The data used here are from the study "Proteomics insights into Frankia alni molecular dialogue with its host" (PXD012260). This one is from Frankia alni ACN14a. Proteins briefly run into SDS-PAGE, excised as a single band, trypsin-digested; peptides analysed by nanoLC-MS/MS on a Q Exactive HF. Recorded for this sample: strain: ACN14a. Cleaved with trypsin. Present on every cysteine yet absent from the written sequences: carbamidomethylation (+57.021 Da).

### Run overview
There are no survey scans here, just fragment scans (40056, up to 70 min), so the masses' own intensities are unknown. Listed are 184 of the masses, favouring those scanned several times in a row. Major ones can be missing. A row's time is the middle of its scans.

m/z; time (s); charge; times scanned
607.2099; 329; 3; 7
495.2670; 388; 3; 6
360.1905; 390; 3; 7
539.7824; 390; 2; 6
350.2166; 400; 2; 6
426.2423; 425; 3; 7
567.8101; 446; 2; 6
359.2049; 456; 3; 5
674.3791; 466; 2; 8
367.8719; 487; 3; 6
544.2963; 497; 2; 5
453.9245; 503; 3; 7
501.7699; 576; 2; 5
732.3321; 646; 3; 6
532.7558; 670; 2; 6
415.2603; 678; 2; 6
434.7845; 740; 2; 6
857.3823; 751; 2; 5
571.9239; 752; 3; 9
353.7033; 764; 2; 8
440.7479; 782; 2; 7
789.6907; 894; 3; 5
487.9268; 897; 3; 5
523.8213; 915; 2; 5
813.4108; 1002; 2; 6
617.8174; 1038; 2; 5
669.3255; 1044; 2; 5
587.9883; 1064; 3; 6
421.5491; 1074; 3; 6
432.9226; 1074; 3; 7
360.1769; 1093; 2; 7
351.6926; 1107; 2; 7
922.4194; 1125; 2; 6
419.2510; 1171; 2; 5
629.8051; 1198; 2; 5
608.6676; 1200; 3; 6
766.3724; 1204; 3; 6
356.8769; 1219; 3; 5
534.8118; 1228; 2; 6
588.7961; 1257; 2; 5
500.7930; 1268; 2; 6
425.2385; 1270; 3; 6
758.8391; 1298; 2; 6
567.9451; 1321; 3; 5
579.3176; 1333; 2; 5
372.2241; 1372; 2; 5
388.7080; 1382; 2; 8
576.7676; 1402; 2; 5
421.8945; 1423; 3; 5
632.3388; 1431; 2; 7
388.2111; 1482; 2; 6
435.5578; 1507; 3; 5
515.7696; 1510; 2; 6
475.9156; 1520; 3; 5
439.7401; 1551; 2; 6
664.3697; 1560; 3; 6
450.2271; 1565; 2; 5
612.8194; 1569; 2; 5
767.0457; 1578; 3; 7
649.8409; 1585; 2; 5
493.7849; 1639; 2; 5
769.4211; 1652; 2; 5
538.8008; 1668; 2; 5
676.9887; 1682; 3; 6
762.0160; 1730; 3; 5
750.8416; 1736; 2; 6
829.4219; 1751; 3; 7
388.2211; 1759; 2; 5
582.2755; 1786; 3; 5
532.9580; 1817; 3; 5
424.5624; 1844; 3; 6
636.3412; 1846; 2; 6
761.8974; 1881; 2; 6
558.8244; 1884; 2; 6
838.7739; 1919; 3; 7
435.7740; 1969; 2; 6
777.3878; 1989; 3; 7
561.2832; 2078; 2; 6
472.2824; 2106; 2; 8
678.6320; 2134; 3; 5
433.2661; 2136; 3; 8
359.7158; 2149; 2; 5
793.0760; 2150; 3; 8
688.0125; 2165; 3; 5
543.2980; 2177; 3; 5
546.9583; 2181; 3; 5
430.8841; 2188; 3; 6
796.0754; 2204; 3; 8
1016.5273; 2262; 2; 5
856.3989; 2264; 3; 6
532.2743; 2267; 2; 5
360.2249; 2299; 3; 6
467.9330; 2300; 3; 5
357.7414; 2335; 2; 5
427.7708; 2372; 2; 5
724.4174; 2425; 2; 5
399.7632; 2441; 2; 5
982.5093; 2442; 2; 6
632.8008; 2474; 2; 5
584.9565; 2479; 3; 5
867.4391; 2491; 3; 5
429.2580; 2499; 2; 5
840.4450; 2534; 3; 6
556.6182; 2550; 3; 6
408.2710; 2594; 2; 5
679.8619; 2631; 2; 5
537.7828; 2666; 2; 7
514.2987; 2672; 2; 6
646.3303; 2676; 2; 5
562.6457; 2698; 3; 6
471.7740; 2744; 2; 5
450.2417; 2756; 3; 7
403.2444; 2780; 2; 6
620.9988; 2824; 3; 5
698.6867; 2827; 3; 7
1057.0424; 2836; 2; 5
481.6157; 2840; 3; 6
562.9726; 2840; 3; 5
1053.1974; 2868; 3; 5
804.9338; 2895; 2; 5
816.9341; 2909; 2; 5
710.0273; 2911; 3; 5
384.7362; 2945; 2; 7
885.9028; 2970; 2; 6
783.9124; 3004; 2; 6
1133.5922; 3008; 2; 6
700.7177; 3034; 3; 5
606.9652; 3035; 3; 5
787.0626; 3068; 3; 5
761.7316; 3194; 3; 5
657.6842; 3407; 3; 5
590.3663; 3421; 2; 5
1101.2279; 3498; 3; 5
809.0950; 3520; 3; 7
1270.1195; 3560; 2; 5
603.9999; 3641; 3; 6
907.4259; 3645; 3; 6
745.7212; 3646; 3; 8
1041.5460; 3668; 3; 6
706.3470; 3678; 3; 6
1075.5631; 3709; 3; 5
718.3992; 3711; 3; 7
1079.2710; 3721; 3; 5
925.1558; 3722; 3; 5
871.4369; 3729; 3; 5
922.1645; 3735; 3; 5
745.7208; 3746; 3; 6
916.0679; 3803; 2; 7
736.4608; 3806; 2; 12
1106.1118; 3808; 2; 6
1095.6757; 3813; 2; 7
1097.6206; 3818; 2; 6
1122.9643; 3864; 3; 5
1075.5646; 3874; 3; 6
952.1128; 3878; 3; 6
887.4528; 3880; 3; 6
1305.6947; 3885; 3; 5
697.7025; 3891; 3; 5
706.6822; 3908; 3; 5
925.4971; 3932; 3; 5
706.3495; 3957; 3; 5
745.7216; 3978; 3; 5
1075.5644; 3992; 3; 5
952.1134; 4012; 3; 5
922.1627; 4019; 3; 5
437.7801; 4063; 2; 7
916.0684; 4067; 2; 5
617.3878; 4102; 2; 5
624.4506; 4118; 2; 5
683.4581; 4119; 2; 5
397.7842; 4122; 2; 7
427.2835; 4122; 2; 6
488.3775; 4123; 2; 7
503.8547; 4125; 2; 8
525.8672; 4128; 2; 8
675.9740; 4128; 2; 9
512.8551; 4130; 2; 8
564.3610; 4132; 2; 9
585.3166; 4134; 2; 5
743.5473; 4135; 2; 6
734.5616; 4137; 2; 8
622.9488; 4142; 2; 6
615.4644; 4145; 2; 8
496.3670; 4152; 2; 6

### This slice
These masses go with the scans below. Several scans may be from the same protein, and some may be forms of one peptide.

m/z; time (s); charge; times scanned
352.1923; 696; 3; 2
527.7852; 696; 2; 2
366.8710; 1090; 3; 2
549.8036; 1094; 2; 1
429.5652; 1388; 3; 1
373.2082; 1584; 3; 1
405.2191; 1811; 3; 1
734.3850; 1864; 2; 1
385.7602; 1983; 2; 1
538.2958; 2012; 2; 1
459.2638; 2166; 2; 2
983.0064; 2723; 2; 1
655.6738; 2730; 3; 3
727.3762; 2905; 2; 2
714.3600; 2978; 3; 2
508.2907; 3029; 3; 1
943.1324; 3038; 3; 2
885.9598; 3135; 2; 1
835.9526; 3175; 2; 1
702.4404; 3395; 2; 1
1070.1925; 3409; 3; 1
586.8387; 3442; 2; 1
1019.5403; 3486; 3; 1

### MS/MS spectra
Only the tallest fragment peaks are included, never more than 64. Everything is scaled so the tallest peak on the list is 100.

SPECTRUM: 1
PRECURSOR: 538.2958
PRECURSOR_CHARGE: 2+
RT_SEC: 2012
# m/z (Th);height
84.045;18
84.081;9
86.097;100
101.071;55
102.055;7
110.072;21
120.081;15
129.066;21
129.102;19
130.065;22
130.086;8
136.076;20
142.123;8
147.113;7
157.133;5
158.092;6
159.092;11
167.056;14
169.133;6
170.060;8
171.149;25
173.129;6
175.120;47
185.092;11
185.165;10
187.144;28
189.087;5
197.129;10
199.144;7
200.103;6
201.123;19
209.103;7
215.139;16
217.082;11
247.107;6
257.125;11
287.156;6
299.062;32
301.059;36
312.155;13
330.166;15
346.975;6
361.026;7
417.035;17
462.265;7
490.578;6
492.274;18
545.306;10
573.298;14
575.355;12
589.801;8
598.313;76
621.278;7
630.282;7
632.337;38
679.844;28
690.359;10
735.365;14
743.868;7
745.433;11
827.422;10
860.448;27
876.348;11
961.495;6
Candidate: LTDISAAVER as its M+1 isotope
Estimated probability: 99%
Source protein: Methionine aminopeptidase (map, Q0RRP9)
Peak labels:
ion	m/z
imm L/I	86.097
y1	175.120
y6	632.337
a2	187.144
y8	860.448
imm E-H2O	84.045
b2	215.139
b3	330.166
b3-H2O	312.155
y5	545.306
b2-H2O	197.129
imm E	102.055
y1-NH3	158.092
y9	961.495

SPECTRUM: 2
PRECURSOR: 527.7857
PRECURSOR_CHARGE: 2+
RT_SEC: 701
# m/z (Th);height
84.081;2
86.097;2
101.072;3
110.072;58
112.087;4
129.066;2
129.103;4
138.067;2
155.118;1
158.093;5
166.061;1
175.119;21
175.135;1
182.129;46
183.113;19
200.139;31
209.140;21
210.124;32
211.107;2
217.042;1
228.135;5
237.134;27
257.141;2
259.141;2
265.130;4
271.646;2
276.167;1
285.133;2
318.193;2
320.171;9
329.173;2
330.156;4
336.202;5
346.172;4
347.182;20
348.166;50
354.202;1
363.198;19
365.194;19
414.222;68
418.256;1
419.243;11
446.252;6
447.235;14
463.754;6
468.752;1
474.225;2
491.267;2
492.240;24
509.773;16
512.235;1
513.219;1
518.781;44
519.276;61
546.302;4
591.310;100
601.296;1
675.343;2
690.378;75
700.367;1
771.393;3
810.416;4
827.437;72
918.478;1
Candidate: QVHVVESTR
Estimated probability: 99%
Source protein: Histidinol dehydrogenase (hisD, Q0RFU6)
Peak labels:
ion	m/z
y5	591.310
y6	690.378
y7	827.437
y7++	414.222
precursor-NH3++	519.276
imm H	110.072
b3-NH3	348.166
precursor-H2O++	518.781
b2-H2O	210.124
a2	200.139
VH internal	237.134
y4	492.240
VH-CO internal	209.140
y1	175.119
b3-H2O	347.182
y3	363.198
b3	365.194
b4-NH3	447.235
b4-H2O	446.252
y8++	463.754
VHV internal	336.202
b2	228.135
y1-NH3	158.093
imm R-NH3	112.087
b5-NH3	546.302
y7-NH3	810.416
y3-NH3	346.172
a1	101.072
y2-NH3	259.141
b2-NH3	211.107
b6-NH3	675.343
y2	276.167

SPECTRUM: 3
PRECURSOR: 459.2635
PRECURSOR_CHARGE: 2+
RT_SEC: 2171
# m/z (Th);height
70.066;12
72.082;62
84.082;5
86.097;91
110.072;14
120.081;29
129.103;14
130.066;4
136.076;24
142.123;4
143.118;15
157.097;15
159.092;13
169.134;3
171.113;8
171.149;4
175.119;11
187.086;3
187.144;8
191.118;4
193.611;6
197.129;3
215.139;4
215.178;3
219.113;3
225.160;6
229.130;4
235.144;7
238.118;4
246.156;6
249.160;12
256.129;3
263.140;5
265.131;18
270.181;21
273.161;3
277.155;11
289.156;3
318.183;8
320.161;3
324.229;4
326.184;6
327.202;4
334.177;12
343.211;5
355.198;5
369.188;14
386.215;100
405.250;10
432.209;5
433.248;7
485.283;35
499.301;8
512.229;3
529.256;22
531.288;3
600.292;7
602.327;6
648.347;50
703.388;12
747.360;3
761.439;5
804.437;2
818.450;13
Candidate: VGLYVPGGR
Estimated probability: 99%
Source protein: Histidinol dehydrogenase (hisD, Q0RFU6)
Peak labels:
ion	m/z
y4	386.215
imm L/I	86.097
imm V	72.082
y6	648.347
y5	485.283
imm Y	136.076
b3	270.181
b2	157.097
GL-CO internal	143.118
a2	129.103
y4-NH3	369.188
y8	818.450
GLY internal	334.177
LY-CO internal	249.160
imm P	70.066
y1	175.119
LY internal	277.155
a4	405.250
GL internal	171.113
YV-CO internal	235.144
b4	433.248
y4++	193.611
YV internal	263.140
VP-CO internal	169.134
VP internal	197.129

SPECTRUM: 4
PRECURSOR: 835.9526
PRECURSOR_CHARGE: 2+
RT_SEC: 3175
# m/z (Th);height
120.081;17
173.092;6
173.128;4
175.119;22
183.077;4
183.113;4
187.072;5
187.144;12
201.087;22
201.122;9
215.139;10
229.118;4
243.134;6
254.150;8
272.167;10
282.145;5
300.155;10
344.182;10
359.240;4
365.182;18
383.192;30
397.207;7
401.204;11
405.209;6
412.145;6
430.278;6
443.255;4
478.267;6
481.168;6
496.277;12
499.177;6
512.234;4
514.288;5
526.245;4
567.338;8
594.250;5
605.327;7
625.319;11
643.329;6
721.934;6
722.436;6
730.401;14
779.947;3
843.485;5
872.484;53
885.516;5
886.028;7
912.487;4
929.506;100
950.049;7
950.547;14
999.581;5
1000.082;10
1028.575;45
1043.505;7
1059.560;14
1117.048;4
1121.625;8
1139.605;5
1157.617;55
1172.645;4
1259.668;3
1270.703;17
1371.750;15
Candidate: EAVTIEVGPGLTVTER
Estimated probability: 99%
Source protein: Histidinol dehydrogenase (hisD, Q0RFU6)
Peak labels:
ion	m/z
y9	929.506
y11	1157.617
y8	872.484
y10	1028.575
b4-H2O	383.192
y1	175.119
b2	201.087
y12	1270.703
y13	1371.750
b5-H2O	496.277
TI-CO internal	187.144
b4	401.204
b6-H2O	625.319
b3	300.155
TIE internal	344.182
TI internal	215.139
VT internal	201.122
VGP internal	254.150
y5	605.327
b6	643.329
IE internal	243.134
y3	405.209
a2	173.092
y11-H2O	1139.605
b3-H2O	282.145
b5	514.288
VT-H2O internal	183.113
b2-H2O	183.077
y9-NH3	912.487
EV internal	229.118
VT-CO internal	173.128

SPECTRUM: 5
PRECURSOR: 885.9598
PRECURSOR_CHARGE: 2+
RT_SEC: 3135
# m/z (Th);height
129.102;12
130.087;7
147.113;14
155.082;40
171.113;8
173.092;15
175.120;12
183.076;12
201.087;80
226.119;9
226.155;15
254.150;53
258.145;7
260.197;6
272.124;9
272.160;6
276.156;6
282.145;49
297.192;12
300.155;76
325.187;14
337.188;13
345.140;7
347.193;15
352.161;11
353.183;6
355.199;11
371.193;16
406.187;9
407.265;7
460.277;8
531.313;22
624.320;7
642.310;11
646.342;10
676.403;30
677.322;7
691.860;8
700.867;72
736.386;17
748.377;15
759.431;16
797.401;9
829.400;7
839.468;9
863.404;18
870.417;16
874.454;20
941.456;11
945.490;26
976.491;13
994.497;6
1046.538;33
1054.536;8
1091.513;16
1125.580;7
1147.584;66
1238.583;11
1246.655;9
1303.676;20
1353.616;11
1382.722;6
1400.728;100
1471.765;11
Candidate: EAVAPGVTTADLDALAEK
Estimated probability: 99%
Source protein: Methionine aminopeptidase (map, Q0RRP9)
Peak labels:
ion	m/z
y14	1400.728
b2	201.087
b3	300.155
y14++	700.867
y11	1147.584
PGV internal	254.150
b3-H2O	282.145
PG internal	155.082
y10	1046.538
y9	945.490
y5	531.313
y13	1303.676
y8	874.454
y15++	736.386
b4	371.193
y7	759.431
a2	173.092
y3	347.193
y1	147.113
VAPG internal	325.187
b2-H2O	183.076
y1-H2O	129.102
PGVT internal	355.199
y15	1471.765
y6	646.342
y12	1246.655
APG internal	226.119
AV internal	171.113
y14-H2O++	691.860
y4	460.277
b12	1125.580
y1-NH3	130.087
y2-H2O	258.145
b4-H2O	353.183
y14-H2O	1382.722
y2	276.156
a3	272.160

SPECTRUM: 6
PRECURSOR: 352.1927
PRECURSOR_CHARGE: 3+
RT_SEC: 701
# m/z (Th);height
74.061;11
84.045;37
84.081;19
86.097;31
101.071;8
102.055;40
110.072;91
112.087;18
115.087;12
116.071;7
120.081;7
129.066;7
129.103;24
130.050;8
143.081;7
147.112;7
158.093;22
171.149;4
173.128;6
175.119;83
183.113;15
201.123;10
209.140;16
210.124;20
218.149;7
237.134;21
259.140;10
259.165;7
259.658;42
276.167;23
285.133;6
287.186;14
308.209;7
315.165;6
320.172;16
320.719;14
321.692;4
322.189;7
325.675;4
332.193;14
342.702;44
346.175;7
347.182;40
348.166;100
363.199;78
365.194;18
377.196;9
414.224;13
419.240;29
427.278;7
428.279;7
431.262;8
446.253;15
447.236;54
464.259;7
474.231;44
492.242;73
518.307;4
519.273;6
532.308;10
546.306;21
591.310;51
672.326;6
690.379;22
Same neutral mass as scan 2, at another charge and at about the same time. Recurring here: that scan's b3, y1, y2, y3, y4, y5, y6 and y7++.
Candidate: QVHVVESTR
Estimated probability: 99%
Source protein: Histidinol dehydrogenase (hisD, Q0RFU6)
Peak labels:
ion	m/z
b3-NH3	348.166
imm H	110.072
y1	175.119
y3	363.199
y4	492.242
b4-NH3	447.236
y5	591.310
y4-H2O	474.231
b3-H2O	347.182
imm E	102.055
imm E-H2O	84.045
y2	276.167
y6	690.379
y1-NH3	158.093
b5-NH3	546.306
VH internal	237.134
b2-H2O	210.124
imm R-NH3	112.087
b3	365.194
VH-CO internal	209.140
b4-H2O	446.253
y7++	414.224
imm T	74.061
y2-NH3	259.140
a1	101.071
y3-NH3	346.175
b4	464.259

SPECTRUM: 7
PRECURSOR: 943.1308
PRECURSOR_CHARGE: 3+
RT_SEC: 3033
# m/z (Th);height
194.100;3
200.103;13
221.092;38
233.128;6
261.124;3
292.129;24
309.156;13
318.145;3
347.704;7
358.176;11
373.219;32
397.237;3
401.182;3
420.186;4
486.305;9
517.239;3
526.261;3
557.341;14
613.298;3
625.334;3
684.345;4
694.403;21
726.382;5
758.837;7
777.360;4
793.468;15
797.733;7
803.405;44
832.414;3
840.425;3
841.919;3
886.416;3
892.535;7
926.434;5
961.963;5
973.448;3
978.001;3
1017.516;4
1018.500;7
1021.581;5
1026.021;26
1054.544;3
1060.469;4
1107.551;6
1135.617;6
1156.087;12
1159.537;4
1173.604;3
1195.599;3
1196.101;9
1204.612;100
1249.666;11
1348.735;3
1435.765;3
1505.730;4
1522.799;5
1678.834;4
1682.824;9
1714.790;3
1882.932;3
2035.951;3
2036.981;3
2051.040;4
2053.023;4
Candidate: GYAQPPYPASICSSVNNEVVHAIPTR
Estimated probability: 99%
Source protein: Methionine aminopeptidase (map, Q0RRP9)
Peak labels:
ion	m/z
y22++	1204.612
b2	221.092
y3	373.219
y19++	1026.021
b3	292.129
y6	694.403
y7	793.468
y5	557.341
AQ internal	200.103
y21++	1156.087
y11	1249.666
PPY internal	358.176
y22-NH3++	1196.101
y4	486.305
y15	1682.824
y8	892.535
y6++	347.704
PY-CO internal	233.128
y20++	1107.551
y10	1135.617
y14	1522.799
y9	1021.581
b4	420.186
y19	2051.040
b7	777.360
y19-NH3++	1017.516
PY internal	261.124
y11++	625.334
y13	1435.765
PPYPAS internal	613.298
y22-H2O++	1195.599
y7++	397.237
y12	1348.735
b5	517.239
y17	1882.932
y15++	841.919

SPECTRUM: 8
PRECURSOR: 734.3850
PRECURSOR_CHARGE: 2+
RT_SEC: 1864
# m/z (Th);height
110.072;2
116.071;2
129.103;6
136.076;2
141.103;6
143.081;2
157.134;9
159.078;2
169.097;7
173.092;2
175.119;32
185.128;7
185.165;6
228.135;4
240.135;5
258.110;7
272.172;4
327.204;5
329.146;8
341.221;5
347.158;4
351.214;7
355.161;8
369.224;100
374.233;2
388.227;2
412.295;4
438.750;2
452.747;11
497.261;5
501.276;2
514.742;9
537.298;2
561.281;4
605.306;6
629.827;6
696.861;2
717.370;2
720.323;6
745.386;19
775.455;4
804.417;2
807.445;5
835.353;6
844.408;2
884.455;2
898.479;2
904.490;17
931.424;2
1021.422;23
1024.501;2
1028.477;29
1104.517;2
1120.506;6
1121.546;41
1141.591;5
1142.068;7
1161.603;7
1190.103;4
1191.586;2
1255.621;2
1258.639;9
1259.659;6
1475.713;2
Candidate: none found

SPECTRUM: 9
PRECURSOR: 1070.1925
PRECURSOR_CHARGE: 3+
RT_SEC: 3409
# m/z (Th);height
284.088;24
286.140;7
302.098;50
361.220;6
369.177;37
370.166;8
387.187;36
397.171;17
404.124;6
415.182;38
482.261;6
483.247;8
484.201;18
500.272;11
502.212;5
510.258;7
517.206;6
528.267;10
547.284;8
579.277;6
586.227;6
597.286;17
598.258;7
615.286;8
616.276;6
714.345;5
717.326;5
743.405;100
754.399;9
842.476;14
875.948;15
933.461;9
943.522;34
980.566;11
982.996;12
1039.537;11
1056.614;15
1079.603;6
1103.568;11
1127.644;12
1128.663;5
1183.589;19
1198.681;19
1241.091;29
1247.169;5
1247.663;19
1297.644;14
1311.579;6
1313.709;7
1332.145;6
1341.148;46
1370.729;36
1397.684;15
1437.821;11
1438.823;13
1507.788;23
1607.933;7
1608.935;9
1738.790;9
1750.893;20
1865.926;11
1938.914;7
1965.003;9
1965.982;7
Candidate: EGDIISIDCGAIVDGWHGDAAITVPVGEVSR
Estimated probability: 99%
Source protein: Methionine aminopeptidase (map, Q0RRP9)
Peak labels:
ion	m/z
y7	743.405
b3	302.098
y26++	1341.148
b4	415.182
a4	387.187
y14	1370.729
y9	943.522
y24++	1241.091
b3-H2O	284.088
y15	1507.788
y17	1750.893
y23++	1183.589
y12	1198.681
b4-H2O	397.171
b6-H2O	597.286
y10	1056.614
y17++	875.948
y27++	1397.684
y8	842.476
y25++	1297.644
y19++	982.996
y11	1127.644
y22++	1103.568
y18	1865.926
a5	500.272
y20++	1039.537
b5	528.267
y18++	933.461
y15++	754.399
y5	547.284
y13	1313.709
b5-H2O	510.258
GDI internal	286.140
y3	361.220
y26-H2O++	1332.145
PVGEV internal	482.261
DCGA internal	404.124

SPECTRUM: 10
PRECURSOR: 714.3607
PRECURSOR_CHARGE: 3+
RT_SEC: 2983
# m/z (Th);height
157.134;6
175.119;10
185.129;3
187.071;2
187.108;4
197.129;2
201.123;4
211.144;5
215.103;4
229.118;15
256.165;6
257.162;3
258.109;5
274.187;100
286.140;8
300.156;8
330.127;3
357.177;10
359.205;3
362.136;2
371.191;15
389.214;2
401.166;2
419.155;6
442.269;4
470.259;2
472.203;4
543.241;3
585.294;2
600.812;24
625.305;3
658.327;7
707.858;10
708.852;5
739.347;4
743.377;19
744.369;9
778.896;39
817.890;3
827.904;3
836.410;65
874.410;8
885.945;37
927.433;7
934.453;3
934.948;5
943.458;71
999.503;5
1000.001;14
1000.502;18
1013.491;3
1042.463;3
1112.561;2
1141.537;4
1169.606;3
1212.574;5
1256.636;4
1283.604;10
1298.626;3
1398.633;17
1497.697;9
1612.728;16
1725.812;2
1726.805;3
Candidate: AAIDVDAAVDAVRPVCEDVR
Estimated probability: 99%
Source protein: Histidinol dehydrogenase (hisD, Q0RFU6)
Peak labels:
ion	m/z
y2	274.187
y17++	943.458
y15++	836.410
y14++	778.896
y16++	885.945
y10++	600.812
y13++	743.377
y18++ 13C	1000.502
b4	371.191
ID internal	229.118
y18++	1000.001
y1	175.119
y12++	707.858
VDAA internal	357.177
y7	874.410
AID internal	300.156
VDA internal	286.140
y11++	658.327
b3	256.165
AI-CO internal	157.134
DAA internal	258.109
y17-NH3++	934.948
DV internal	215.103
ID-CO internal	201.123
DV-CO internal	187.108
a5	442.269
y8-NH3	1013.491
AI internal	185.129
DVD internal	330.127
y2-NH3	257.162
b18++	934.453
y15-NH3++	827.904
y11-NH3	1298.626
DVDA internal	401.166
y3	389.214
y9-NH3	1112.561
PV internal	197.129
DA internal	187.071
b5	470.259
b6	585.294

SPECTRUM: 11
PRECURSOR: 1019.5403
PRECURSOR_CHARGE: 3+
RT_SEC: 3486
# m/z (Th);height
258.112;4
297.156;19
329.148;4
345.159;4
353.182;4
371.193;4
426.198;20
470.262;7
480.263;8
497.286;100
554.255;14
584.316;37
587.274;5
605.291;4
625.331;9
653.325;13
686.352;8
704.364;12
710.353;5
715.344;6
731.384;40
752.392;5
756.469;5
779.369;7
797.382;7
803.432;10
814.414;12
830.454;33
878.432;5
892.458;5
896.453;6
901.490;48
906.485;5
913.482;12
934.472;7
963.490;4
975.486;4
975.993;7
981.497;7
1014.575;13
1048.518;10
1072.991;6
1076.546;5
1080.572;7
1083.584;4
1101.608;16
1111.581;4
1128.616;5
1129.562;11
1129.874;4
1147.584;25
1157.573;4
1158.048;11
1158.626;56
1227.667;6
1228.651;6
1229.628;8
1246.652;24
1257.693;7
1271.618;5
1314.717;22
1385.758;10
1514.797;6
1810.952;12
Candidate: VAYPSSVVMNVVPAQEAGVGSLAVFSPPQR
Estimated probability: 90%
Source protein: Histidinol dehydrogenase (hisD, Q0RFU6)
Peak labels:
ion	m/z
y4	497.286
y11	1158.626
y8	901.490
y6	731.384
y5	584.316
y7	830.454
b11	1147.584
b12	1246.652
y13	1314.717
PAQE internal	426.198
PAQ internal	297.156
y10	1101.608
PAQEAG internal	554.255
y9	1014.575
y18	1810.952
b7	704.364
b10	1048.518
b8	803.432
y14	1385.758
b7-H2O	686.352
b12-NH3	1229.628
PSSVV internal	470.262
y12	1257.693
b9	934.472
b12-H2O	1228.651
y15	1514.797
AQE internal	329.148
PSSV internal	371.193
b6	605.291
VMN internal	345.159

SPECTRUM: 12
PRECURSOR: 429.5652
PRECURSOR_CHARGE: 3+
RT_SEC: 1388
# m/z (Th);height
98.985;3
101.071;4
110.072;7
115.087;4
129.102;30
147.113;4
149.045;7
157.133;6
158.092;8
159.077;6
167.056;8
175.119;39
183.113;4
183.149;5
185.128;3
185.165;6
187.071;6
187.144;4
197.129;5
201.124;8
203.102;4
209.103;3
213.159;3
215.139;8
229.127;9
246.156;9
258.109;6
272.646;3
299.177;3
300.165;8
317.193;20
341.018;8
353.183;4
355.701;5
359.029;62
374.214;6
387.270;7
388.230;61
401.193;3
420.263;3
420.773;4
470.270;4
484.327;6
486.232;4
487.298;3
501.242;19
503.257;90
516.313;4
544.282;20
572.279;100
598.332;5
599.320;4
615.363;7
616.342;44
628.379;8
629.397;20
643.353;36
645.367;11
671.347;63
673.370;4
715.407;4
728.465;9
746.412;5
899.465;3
Candidate: TRGDAAVLDAAAR
Estimated probability: 99%
Source protein: Histidinol dehydrogenase (hisD, Q0RFU6)
Peak labels:
ion	m/z
b6	572.279
y5	503.257
b7	671.347
y4	388.230
y6	616.342
y1	175.119
a7	643.353
y3	317.193
a6	544.282
b5	501.242
y2	246.156
y2-NH3	229.127
y3-NH3	300.165
b3++	158.092
DAA internal	258.109
VL-CO internal	185.165
DA internal	187.071
DA-CO internal	159.077
y6-H2O	598.332
y5-NH3	486.232
y6-NH3	599.320
y7	715.407
b9	899.465
VL internal	213.159

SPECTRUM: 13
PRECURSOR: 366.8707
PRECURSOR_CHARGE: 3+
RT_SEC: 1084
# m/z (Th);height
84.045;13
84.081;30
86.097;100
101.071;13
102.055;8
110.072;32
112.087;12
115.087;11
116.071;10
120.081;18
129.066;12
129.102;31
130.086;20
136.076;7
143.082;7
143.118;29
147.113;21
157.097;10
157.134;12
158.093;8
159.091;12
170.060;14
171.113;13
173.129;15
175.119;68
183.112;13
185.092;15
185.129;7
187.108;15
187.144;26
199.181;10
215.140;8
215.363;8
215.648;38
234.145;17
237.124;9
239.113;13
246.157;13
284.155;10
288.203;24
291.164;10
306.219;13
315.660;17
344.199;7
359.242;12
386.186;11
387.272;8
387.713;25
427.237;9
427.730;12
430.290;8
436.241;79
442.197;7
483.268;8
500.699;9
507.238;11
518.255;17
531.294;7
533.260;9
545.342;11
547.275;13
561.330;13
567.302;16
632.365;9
Candidate: GAVPSAADVRR
Estimated probability: 99%
Source protein: Histidinol dehydrogenase (hisD, Q0RFU6)
Peak labels:
ion	m/z
y8++	436.241
y1	175.119
y3++	215.648
y7++	387.713
a2	101.071
imm R-NH3	112.087
y8-NH3++	427.730
b2	129.066
y8+++	291.164
y8-H2O++	427.237
y3	430.290
y1-NH3	158.093
PSAAD internal	442.197
y6++	344.199

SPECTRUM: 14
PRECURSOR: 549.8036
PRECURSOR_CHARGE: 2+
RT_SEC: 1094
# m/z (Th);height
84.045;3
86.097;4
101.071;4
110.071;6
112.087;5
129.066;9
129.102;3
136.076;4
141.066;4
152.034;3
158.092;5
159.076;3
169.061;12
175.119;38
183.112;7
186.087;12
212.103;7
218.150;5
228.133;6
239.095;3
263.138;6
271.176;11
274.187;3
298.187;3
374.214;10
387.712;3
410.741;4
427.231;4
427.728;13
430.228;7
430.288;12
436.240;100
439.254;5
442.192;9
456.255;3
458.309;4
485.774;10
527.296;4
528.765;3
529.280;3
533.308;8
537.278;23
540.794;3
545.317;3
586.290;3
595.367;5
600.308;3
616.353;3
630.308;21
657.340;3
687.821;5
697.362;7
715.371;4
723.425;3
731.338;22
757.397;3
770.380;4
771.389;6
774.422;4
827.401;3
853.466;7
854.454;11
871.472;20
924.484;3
The same neutral mass as scan 13, at another charge and at about the same time. Recurring here: scan 13's b2, y1, y3, y7++ and y8++.
Candidate: GAVPSAADVRR
Estimated probability: 98%
Source protein: Histidinol dehydrogenase (hisD, Q0RFU6)
Peak labels:
ion	m/z
y8++	436.240
y1	175.119
y8	871.472
y8-NH3++	427.728
y3	430.288
y8-NH3	854.454
y9++	485.774
PSAAD internal	442.192
b2	129.066
y8-H2O	853.466
b3	228.133
imm R-NH3	112.087
y1-NH3	158.092
y8-H2O++	427.231
y7	774.422
SA-H2O internal	141.066
a2	101.071
y7-NH3	757.397
precursor-H2O++	540.794
b10	924.484
SA internal	159.076
y7++	387.712
y4	545.317
y5	616.353

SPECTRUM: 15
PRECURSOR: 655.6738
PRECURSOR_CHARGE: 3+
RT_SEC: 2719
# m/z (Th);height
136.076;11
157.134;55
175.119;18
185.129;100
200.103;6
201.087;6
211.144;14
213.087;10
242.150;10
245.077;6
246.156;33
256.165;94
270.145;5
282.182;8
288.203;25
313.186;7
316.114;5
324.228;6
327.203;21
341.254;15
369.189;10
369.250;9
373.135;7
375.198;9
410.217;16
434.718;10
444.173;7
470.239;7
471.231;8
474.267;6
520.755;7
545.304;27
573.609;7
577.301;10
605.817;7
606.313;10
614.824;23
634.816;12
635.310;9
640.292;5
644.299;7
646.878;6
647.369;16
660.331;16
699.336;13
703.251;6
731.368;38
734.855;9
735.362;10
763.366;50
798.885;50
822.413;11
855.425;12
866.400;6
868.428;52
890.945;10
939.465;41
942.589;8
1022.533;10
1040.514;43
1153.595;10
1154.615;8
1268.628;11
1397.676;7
Candidate: LAALAGAEDLTAHADAVEAR
Estimated probability: 99%
Source protein: Histidinol dehydrogenase (hisD, Q0RFU6)
Peak labels:
ion	m/z
b2	185.129
b3	256.165
a2	157.134
y8	868.428
y15++	763.366
y16++	798.885
y10	1040.514
y9	939.465
y7	731.368
y2	246.156
y5	545.304
AALA internal	327.203
y1	175.119
y6	660.331
a4	341.254
y13++	699.336
y17++	855.425
y12++	634.816
y12	1268.628
y11	1153.595
y8++	434.718
y14++ 13C	735.362
LAG internal	242.150
y11++	577.301
y18++	890.945
y14++	734.855
y3	375.198
b4	369.250
y10++	520.755
ALAG internal	313.186
y9++	470.239
y13	1397.676
GAED internal	373.135
AE internal	201.087
AGA internal	200.103
ED internal	245.077
y4	474.267
AED internal	316.114

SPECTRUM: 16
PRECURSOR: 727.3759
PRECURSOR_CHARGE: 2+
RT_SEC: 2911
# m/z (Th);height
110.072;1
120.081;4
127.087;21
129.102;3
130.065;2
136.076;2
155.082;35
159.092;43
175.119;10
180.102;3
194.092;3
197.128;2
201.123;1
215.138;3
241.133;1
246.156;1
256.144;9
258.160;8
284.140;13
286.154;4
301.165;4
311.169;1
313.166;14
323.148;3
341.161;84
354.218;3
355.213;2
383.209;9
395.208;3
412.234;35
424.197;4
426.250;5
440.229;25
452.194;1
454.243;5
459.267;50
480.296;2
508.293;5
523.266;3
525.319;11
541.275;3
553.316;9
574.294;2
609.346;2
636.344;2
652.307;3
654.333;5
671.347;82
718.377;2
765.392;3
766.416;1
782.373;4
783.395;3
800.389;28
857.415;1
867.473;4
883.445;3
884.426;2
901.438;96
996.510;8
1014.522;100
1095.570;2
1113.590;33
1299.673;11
Candidate: GPWVLTEPDGGVAR
Estimated probability: 99%
Source protein: Methionine aminopeptidase (map, Q0RRP9)
Peak labels:
ion	m/z
y10	1014.522
y9	901.438
b3	341.161
y7	671.347
y5	459.267
imm W	159.092
a4	412.234
b2	155.082
y11	1113.590
y8	800.389
b4	440.229
a2	127.087
a3	313.166
PW internal	284.140
a5	525.319
y12	1299.673
y1	175.119
b5	553.316
PW-CO internal	256.144
PWV internal	383.209
WV-CO internal	258.160
y10-H2O	996.510
y8-H2O	782.373
WV internal	286.154
b7-H2O	765.392
LT internal	215.138
b3-H2O	323.148
y6	574.294
LT-H2O internal	197.128
precursor-H2O++	718.377
y11-H2O	1095.570
y2	246.156

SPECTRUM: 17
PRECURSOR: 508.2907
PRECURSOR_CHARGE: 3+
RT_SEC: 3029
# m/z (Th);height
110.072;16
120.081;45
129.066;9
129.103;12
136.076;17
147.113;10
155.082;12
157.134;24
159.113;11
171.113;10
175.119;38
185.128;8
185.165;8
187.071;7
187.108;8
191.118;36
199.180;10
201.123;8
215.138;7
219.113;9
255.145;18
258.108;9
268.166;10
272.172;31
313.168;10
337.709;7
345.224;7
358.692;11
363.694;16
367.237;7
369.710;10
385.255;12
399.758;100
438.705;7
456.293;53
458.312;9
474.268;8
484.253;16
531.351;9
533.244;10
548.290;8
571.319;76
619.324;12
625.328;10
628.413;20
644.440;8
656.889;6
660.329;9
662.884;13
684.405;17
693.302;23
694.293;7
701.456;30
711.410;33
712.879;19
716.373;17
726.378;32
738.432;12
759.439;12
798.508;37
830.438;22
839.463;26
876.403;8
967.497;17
Candidate: TPERLELLDAIPR
Estimated probability: 99%
Source protein: Cyclohexanecarboxylate-CoA ligase (FRAAL3393, Q0RKC1)
Peak labels:
ion	m/z
y5	571.319
y4	456.293
y1	175.119
y12++	711.410
b6	726.378
y2	272.172
b7	839.463
y2-NH3	255.145
y6	684.405
b4	484.253
b6++	363.694
y11++	662.884
y3	385.255
a2	171.113
PERLE internal	625.328

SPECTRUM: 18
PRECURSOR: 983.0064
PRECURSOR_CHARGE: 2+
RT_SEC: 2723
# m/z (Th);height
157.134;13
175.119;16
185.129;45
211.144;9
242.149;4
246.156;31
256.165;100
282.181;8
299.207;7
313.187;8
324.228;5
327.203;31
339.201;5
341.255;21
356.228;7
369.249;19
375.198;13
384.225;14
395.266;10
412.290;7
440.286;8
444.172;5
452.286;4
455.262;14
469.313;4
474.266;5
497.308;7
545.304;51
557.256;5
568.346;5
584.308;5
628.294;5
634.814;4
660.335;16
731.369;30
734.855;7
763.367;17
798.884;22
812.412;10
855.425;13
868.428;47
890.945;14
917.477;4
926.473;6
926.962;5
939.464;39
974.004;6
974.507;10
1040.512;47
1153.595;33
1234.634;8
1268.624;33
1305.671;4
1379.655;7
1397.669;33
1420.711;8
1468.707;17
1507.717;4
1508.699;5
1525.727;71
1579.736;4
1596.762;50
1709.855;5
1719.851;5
The same neutral mass as scan 15, in a different charge state and at about the same time. Shared peaks include that scan's y12, y12++, y13, y14++, y15++, y16++, y17++ and y18++.
Candidate: LAALAGAEDLTAHADAVEAR
Estimated probability: 99%
Source protein: Histidinol dehydrogenase (hisD, Q0RFU6)
Peak labels:
ion	m/z
b3	256.165
y15	1525.727
y5	545.304
y16	1596.762
y8	868.428
y10	1040.512
b2	185.129
y9	939.464
y11	1153.595
y12	1268.624
y13	1397.669
y2	246.156
AALA internal	327.203
y7	731.369
y16++	798.884
a4	341.255
b4	369.249
y15++	763.367
y14	1468.707
y1	175.119
y6	660.335
y18++	890.945
a2	157.134
y3	375.198
y17++	855.425
precursor-H2O++ 13C	974.507
b9	812.412
b5	440.286
b13	1234.634
ALAG internal	313.187
b15	1420.711
b6	497.308
a5	412.290
y14++	734.855
y13-H2O	1379.655
precursor-H2O++	974.004
y4	474.266
y15-NH3	1508.699
b18	1719.851
y17	1709.855
b7	568.346
y12++	634.814
LAG internal	242.149
a6	469.313
y16-NH3	1579.736
y15-H2O	1507.717
b14	1305.671

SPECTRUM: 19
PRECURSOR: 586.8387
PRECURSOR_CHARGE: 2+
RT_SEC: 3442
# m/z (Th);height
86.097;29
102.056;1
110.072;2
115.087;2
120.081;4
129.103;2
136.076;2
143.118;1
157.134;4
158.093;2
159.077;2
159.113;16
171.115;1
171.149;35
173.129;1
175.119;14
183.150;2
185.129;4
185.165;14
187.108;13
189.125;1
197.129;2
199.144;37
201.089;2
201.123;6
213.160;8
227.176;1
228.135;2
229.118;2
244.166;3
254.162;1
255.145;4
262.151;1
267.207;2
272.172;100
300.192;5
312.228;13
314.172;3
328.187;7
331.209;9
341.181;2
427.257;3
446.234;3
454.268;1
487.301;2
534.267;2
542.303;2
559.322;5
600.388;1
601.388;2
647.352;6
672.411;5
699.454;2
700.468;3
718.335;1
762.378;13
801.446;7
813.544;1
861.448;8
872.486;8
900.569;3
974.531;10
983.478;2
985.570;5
Candidate: VVLVDIFDPR
Estimated probability: 99%
Source protein: Cyclohexanecarboxylate-CoA ligase (FRAAL3393, Q0RKC1)
Peak labels:
ion	m/z
y2	272.172
b2	199.144
a2	171.149
imm L/I	86.097
VL-CO internal	185.165
y1	175.119
b3	312.228
y6	762.378
y8	974.531
y7	861.448
VL internal	213.160
LVD internal	328.187
DI-CO internal	201.123
y5	647.352
imm F	120.081
y2-NH3	255.145
VLVD internal	427.257
DI internal	229.118
y4	534.267
y1-NH3	158.093
y2-H2O	254.162
Likely also present: SVLAEILDGVR (2+), giving b2 187.108, b3 300.192, y3 331.209, y4 446.234, y5 559.322, y7 801.446, y8 872.486, y9 985.570

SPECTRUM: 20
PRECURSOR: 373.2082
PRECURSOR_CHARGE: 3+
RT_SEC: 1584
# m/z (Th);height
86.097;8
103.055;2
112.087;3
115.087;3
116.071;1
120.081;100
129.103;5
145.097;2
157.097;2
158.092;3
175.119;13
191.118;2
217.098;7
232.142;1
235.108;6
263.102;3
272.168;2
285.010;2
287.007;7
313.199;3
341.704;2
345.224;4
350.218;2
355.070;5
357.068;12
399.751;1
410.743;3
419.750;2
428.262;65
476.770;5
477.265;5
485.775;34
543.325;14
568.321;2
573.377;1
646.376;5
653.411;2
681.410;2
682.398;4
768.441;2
Candidate: FDGVRPASLR
Estimated probability: 99%
Source protein: Histidinol dehydrogenase (hisD, Q0RFU6)
Peak labels:
ion	m/z
imm F	120.081
y8++	428.262
y9++	485.775
y5	543.325
y1	175.119
imm L/I	86.097
a2	235.108
GV-CO internal	129.103
y9-H2O++	476.770
y9-NH3++	477.265
y6-NH3	682.398
y1-NH3	158.092
imm R-NH3	112.087
b2	263.102
GVR internal	313.199
y6-NH3++	341.704
GV internal	157.097
y5++	272.168
y6++	350.218
y6-H2O	681.410
y8-NH3++	419.750
y7++	399.751

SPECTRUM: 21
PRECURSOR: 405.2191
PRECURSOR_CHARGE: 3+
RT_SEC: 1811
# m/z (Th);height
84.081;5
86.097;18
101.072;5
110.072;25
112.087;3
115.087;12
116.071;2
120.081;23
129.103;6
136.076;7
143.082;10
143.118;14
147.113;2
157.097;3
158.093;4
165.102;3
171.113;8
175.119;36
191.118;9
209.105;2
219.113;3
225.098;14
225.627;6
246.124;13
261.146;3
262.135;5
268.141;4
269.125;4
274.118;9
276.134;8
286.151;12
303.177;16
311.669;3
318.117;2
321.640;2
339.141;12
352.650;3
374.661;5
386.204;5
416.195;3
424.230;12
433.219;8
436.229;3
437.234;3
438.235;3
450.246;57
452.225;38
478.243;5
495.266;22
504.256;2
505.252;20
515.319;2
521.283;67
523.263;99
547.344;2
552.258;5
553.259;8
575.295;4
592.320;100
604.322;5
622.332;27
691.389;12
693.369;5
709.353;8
Candidate: HSGGLAVAAFQR
Estimated probability: 99%
Source protein: Histidinol dehydrogenase (hisD, Q0RFU6)
Peak labels:
ion	m/z
y5	592.320
b6	523.263
y4	521.283
y3	450.246
b5	452.225
y1	175.119
b7	622.332
imm H	110.072
imm F	120.081
a6	495.266
b6-H2O	505.252
imm L/I	86.097
y2	303.177
b2	225.098
GL-CO internal	143.118
y2-NH3	286.151
AA-CO internal	115.087
a5	424.230
b4	339.141
y6	691.389
AA internal	143.082
AF-CO internal	191.118
GL internal	171.113
y3-NH3	433.219
FQ internal	276.134
y3++	225.627
imm Q	101.072
b7-H2O	604.322
b6++	262.135
b8	693.369
y1-NH3	158.093
y5-NH3	575.295
imm R-NH3	112.087
b7++	311.669
AF internal	219.113
y4++	261.146
y4-NH3	504.256

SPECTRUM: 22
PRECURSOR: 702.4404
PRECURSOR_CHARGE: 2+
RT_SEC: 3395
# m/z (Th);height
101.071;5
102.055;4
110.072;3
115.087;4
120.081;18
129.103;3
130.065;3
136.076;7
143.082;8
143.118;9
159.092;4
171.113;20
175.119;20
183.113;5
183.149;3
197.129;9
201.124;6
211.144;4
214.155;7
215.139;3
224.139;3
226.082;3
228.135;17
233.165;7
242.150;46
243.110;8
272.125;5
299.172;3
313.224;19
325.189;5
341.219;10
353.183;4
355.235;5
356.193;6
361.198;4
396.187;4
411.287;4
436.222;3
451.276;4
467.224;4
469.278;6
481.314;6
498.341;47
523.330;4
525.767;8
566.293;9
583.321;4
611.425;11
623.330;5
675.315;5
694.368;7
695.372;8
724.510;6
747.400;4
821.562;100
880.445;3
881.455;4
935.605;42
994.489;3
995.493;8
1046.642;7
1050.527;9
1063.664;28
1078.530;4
Candidate: LGAVQNPIIPLLR
Estimated probability: 99%
Source protein: Cyclohexanecarboxylate-CoA ligase (FRAAL3393, Q0RKC1)
Peak labels:
ion	m/z
y7	821.562
y4	498.341
b3	242.150
y8	935.605
y9	1063.664
b2	171.113
y1	175.119
a4	313.224
VQ internal	228.135
y5	611.425
b4	341.219
b6-NH3	566.293
a2	143.118
QN internal	243.110
y9-NH3	1046.642
a3	214.155
GAVQ internal	356.193
b5	469.278
y6	724.510
y4-NH3	481.314
imm Q	101.071
NPI internal	325.189
PI internal	211.144
y7++	411.287
b6	583.321
b3-H2O	224.139
AVQ internal	299.172
PI-CO internal	183.149

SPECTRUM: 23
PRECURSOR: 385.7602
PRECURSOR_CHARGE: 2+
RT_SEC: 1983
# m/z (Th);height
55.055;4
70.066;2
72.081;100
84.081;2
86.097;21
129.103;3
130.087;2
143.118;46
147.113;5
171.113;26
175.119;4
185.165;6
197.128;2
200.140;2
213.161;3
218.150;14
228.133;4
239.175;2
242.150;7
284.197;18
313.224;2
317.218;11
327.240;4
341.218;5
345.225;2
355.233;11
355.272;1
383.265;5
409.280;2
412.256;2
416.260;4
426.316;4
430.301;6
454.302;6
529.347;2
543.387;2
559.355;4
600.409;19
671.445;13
Candidate: VAGLLVAK
Estimated probability: 99%
Source protein: Methionine aminopeptidase (map, Q0RRP9)
Peak labels:
ion	m/z
imm V	72.081
a2	143.118
b2	171.113
imm L/I	86.097
y6	600.409
GLL internal	284.197
y2	218.150
y7	671.445
AGLL internal	355.233
y3	317.218
AGL internal	242.150
b5	454.302
LV-CO internal	185.165
y4	430.301
y1	147.113
GLLV internal	383.265
b4	341.218
b3	228.133
LV internal	213.161
y1-H2O	129.103
a3	200.140
a4	313.224
y5	543.387
y1-NH3	130.087
imm K-NH3	84.081

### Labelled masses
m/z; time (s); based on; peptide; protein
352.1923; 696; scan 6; QVHVVESTR; hisD
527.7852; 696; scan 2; QVHVVESTR; hisD
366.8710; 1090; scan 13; GAVPSAADVRR; hisD
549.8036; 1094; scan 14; GAVPSAADVRR; hisD
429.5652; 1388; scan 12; TRGDAAVLDAAAR; hisD
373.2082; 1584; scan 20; FDGVRPASLR; hisD
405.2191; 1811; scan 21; HSGGLAVAAFQR; hisD
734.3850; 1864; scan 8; unlabelled; -
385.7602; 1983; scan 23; VAGLLVAK; map
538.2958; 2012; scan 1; LTDISAAVER as its M+1 isotope; map
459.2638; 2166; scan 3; VGLYVPGGR; hisD
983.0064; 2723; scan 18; LAALAGAEDLTAHADAVEAR; hisD
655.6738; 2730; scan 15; LAALAGAEDLTAHADAVEAR; hisD
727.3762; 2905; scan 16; GPWVLTEPDGGVAR; map
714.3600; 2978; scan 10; AAIDVDAAVDAVRPVCEDVR; hisD
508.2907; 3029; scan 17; TPERLELLDAIPR; Cyclohexanecarboxylate-CoA ligase (Q0RKC1)
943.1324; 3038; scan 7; GYAQPPYPASICSSVNNEVVHAIPTR; map
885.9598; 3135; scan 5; EAVAPGVTTADLDALAEK; map
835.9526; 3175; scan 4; EAVTIEVGPGLTVTER; hisD
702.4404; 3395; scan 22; LGAVQNPIIPLLR; Cyclohexanecarboxylate-CoA ligase (Q0RKC1)
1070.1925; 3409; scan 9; EGDIISIDCGAIVDGWHGDAAITVPVGEVSR; map
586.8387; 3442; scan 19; VVLVDIFDPR; Cyclohexanecarboxylate-CoA ligase (Q0RKC1)
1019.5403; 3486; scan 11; VAYPSSVVMNVVPAQEAGVGSLAVFSPPQR; hisD

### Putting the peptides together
- Scans 1, 5, 7, 9, 16 and 23: 6 peptides of Methionine aminopeptidase (map, Q0RRP9). These scans cover residues 20-27, 34-51, 64-89, 95-125, 151-160 and 249-262 of its 281 residues.
- Scans 2, 3, 4, 6, 10, 11, 12, 13, 14, 15, 18, 20 and 21: 10 peptides of Histidinol dehydrogenase (hisD, Q0RFU6). These scans cover residues 9-19, 24-66, 104-119, 126-164, 380-400 and 410-429 of its 431 residues.
- Scans 17, 19 and 22: 3 peptides of Cyclohexanecarboxylate-CoA ligase (FRAAL3393, Q0RKC1). These scans cover residues 83-95, 258-267 and 519-531 of its 550 residues.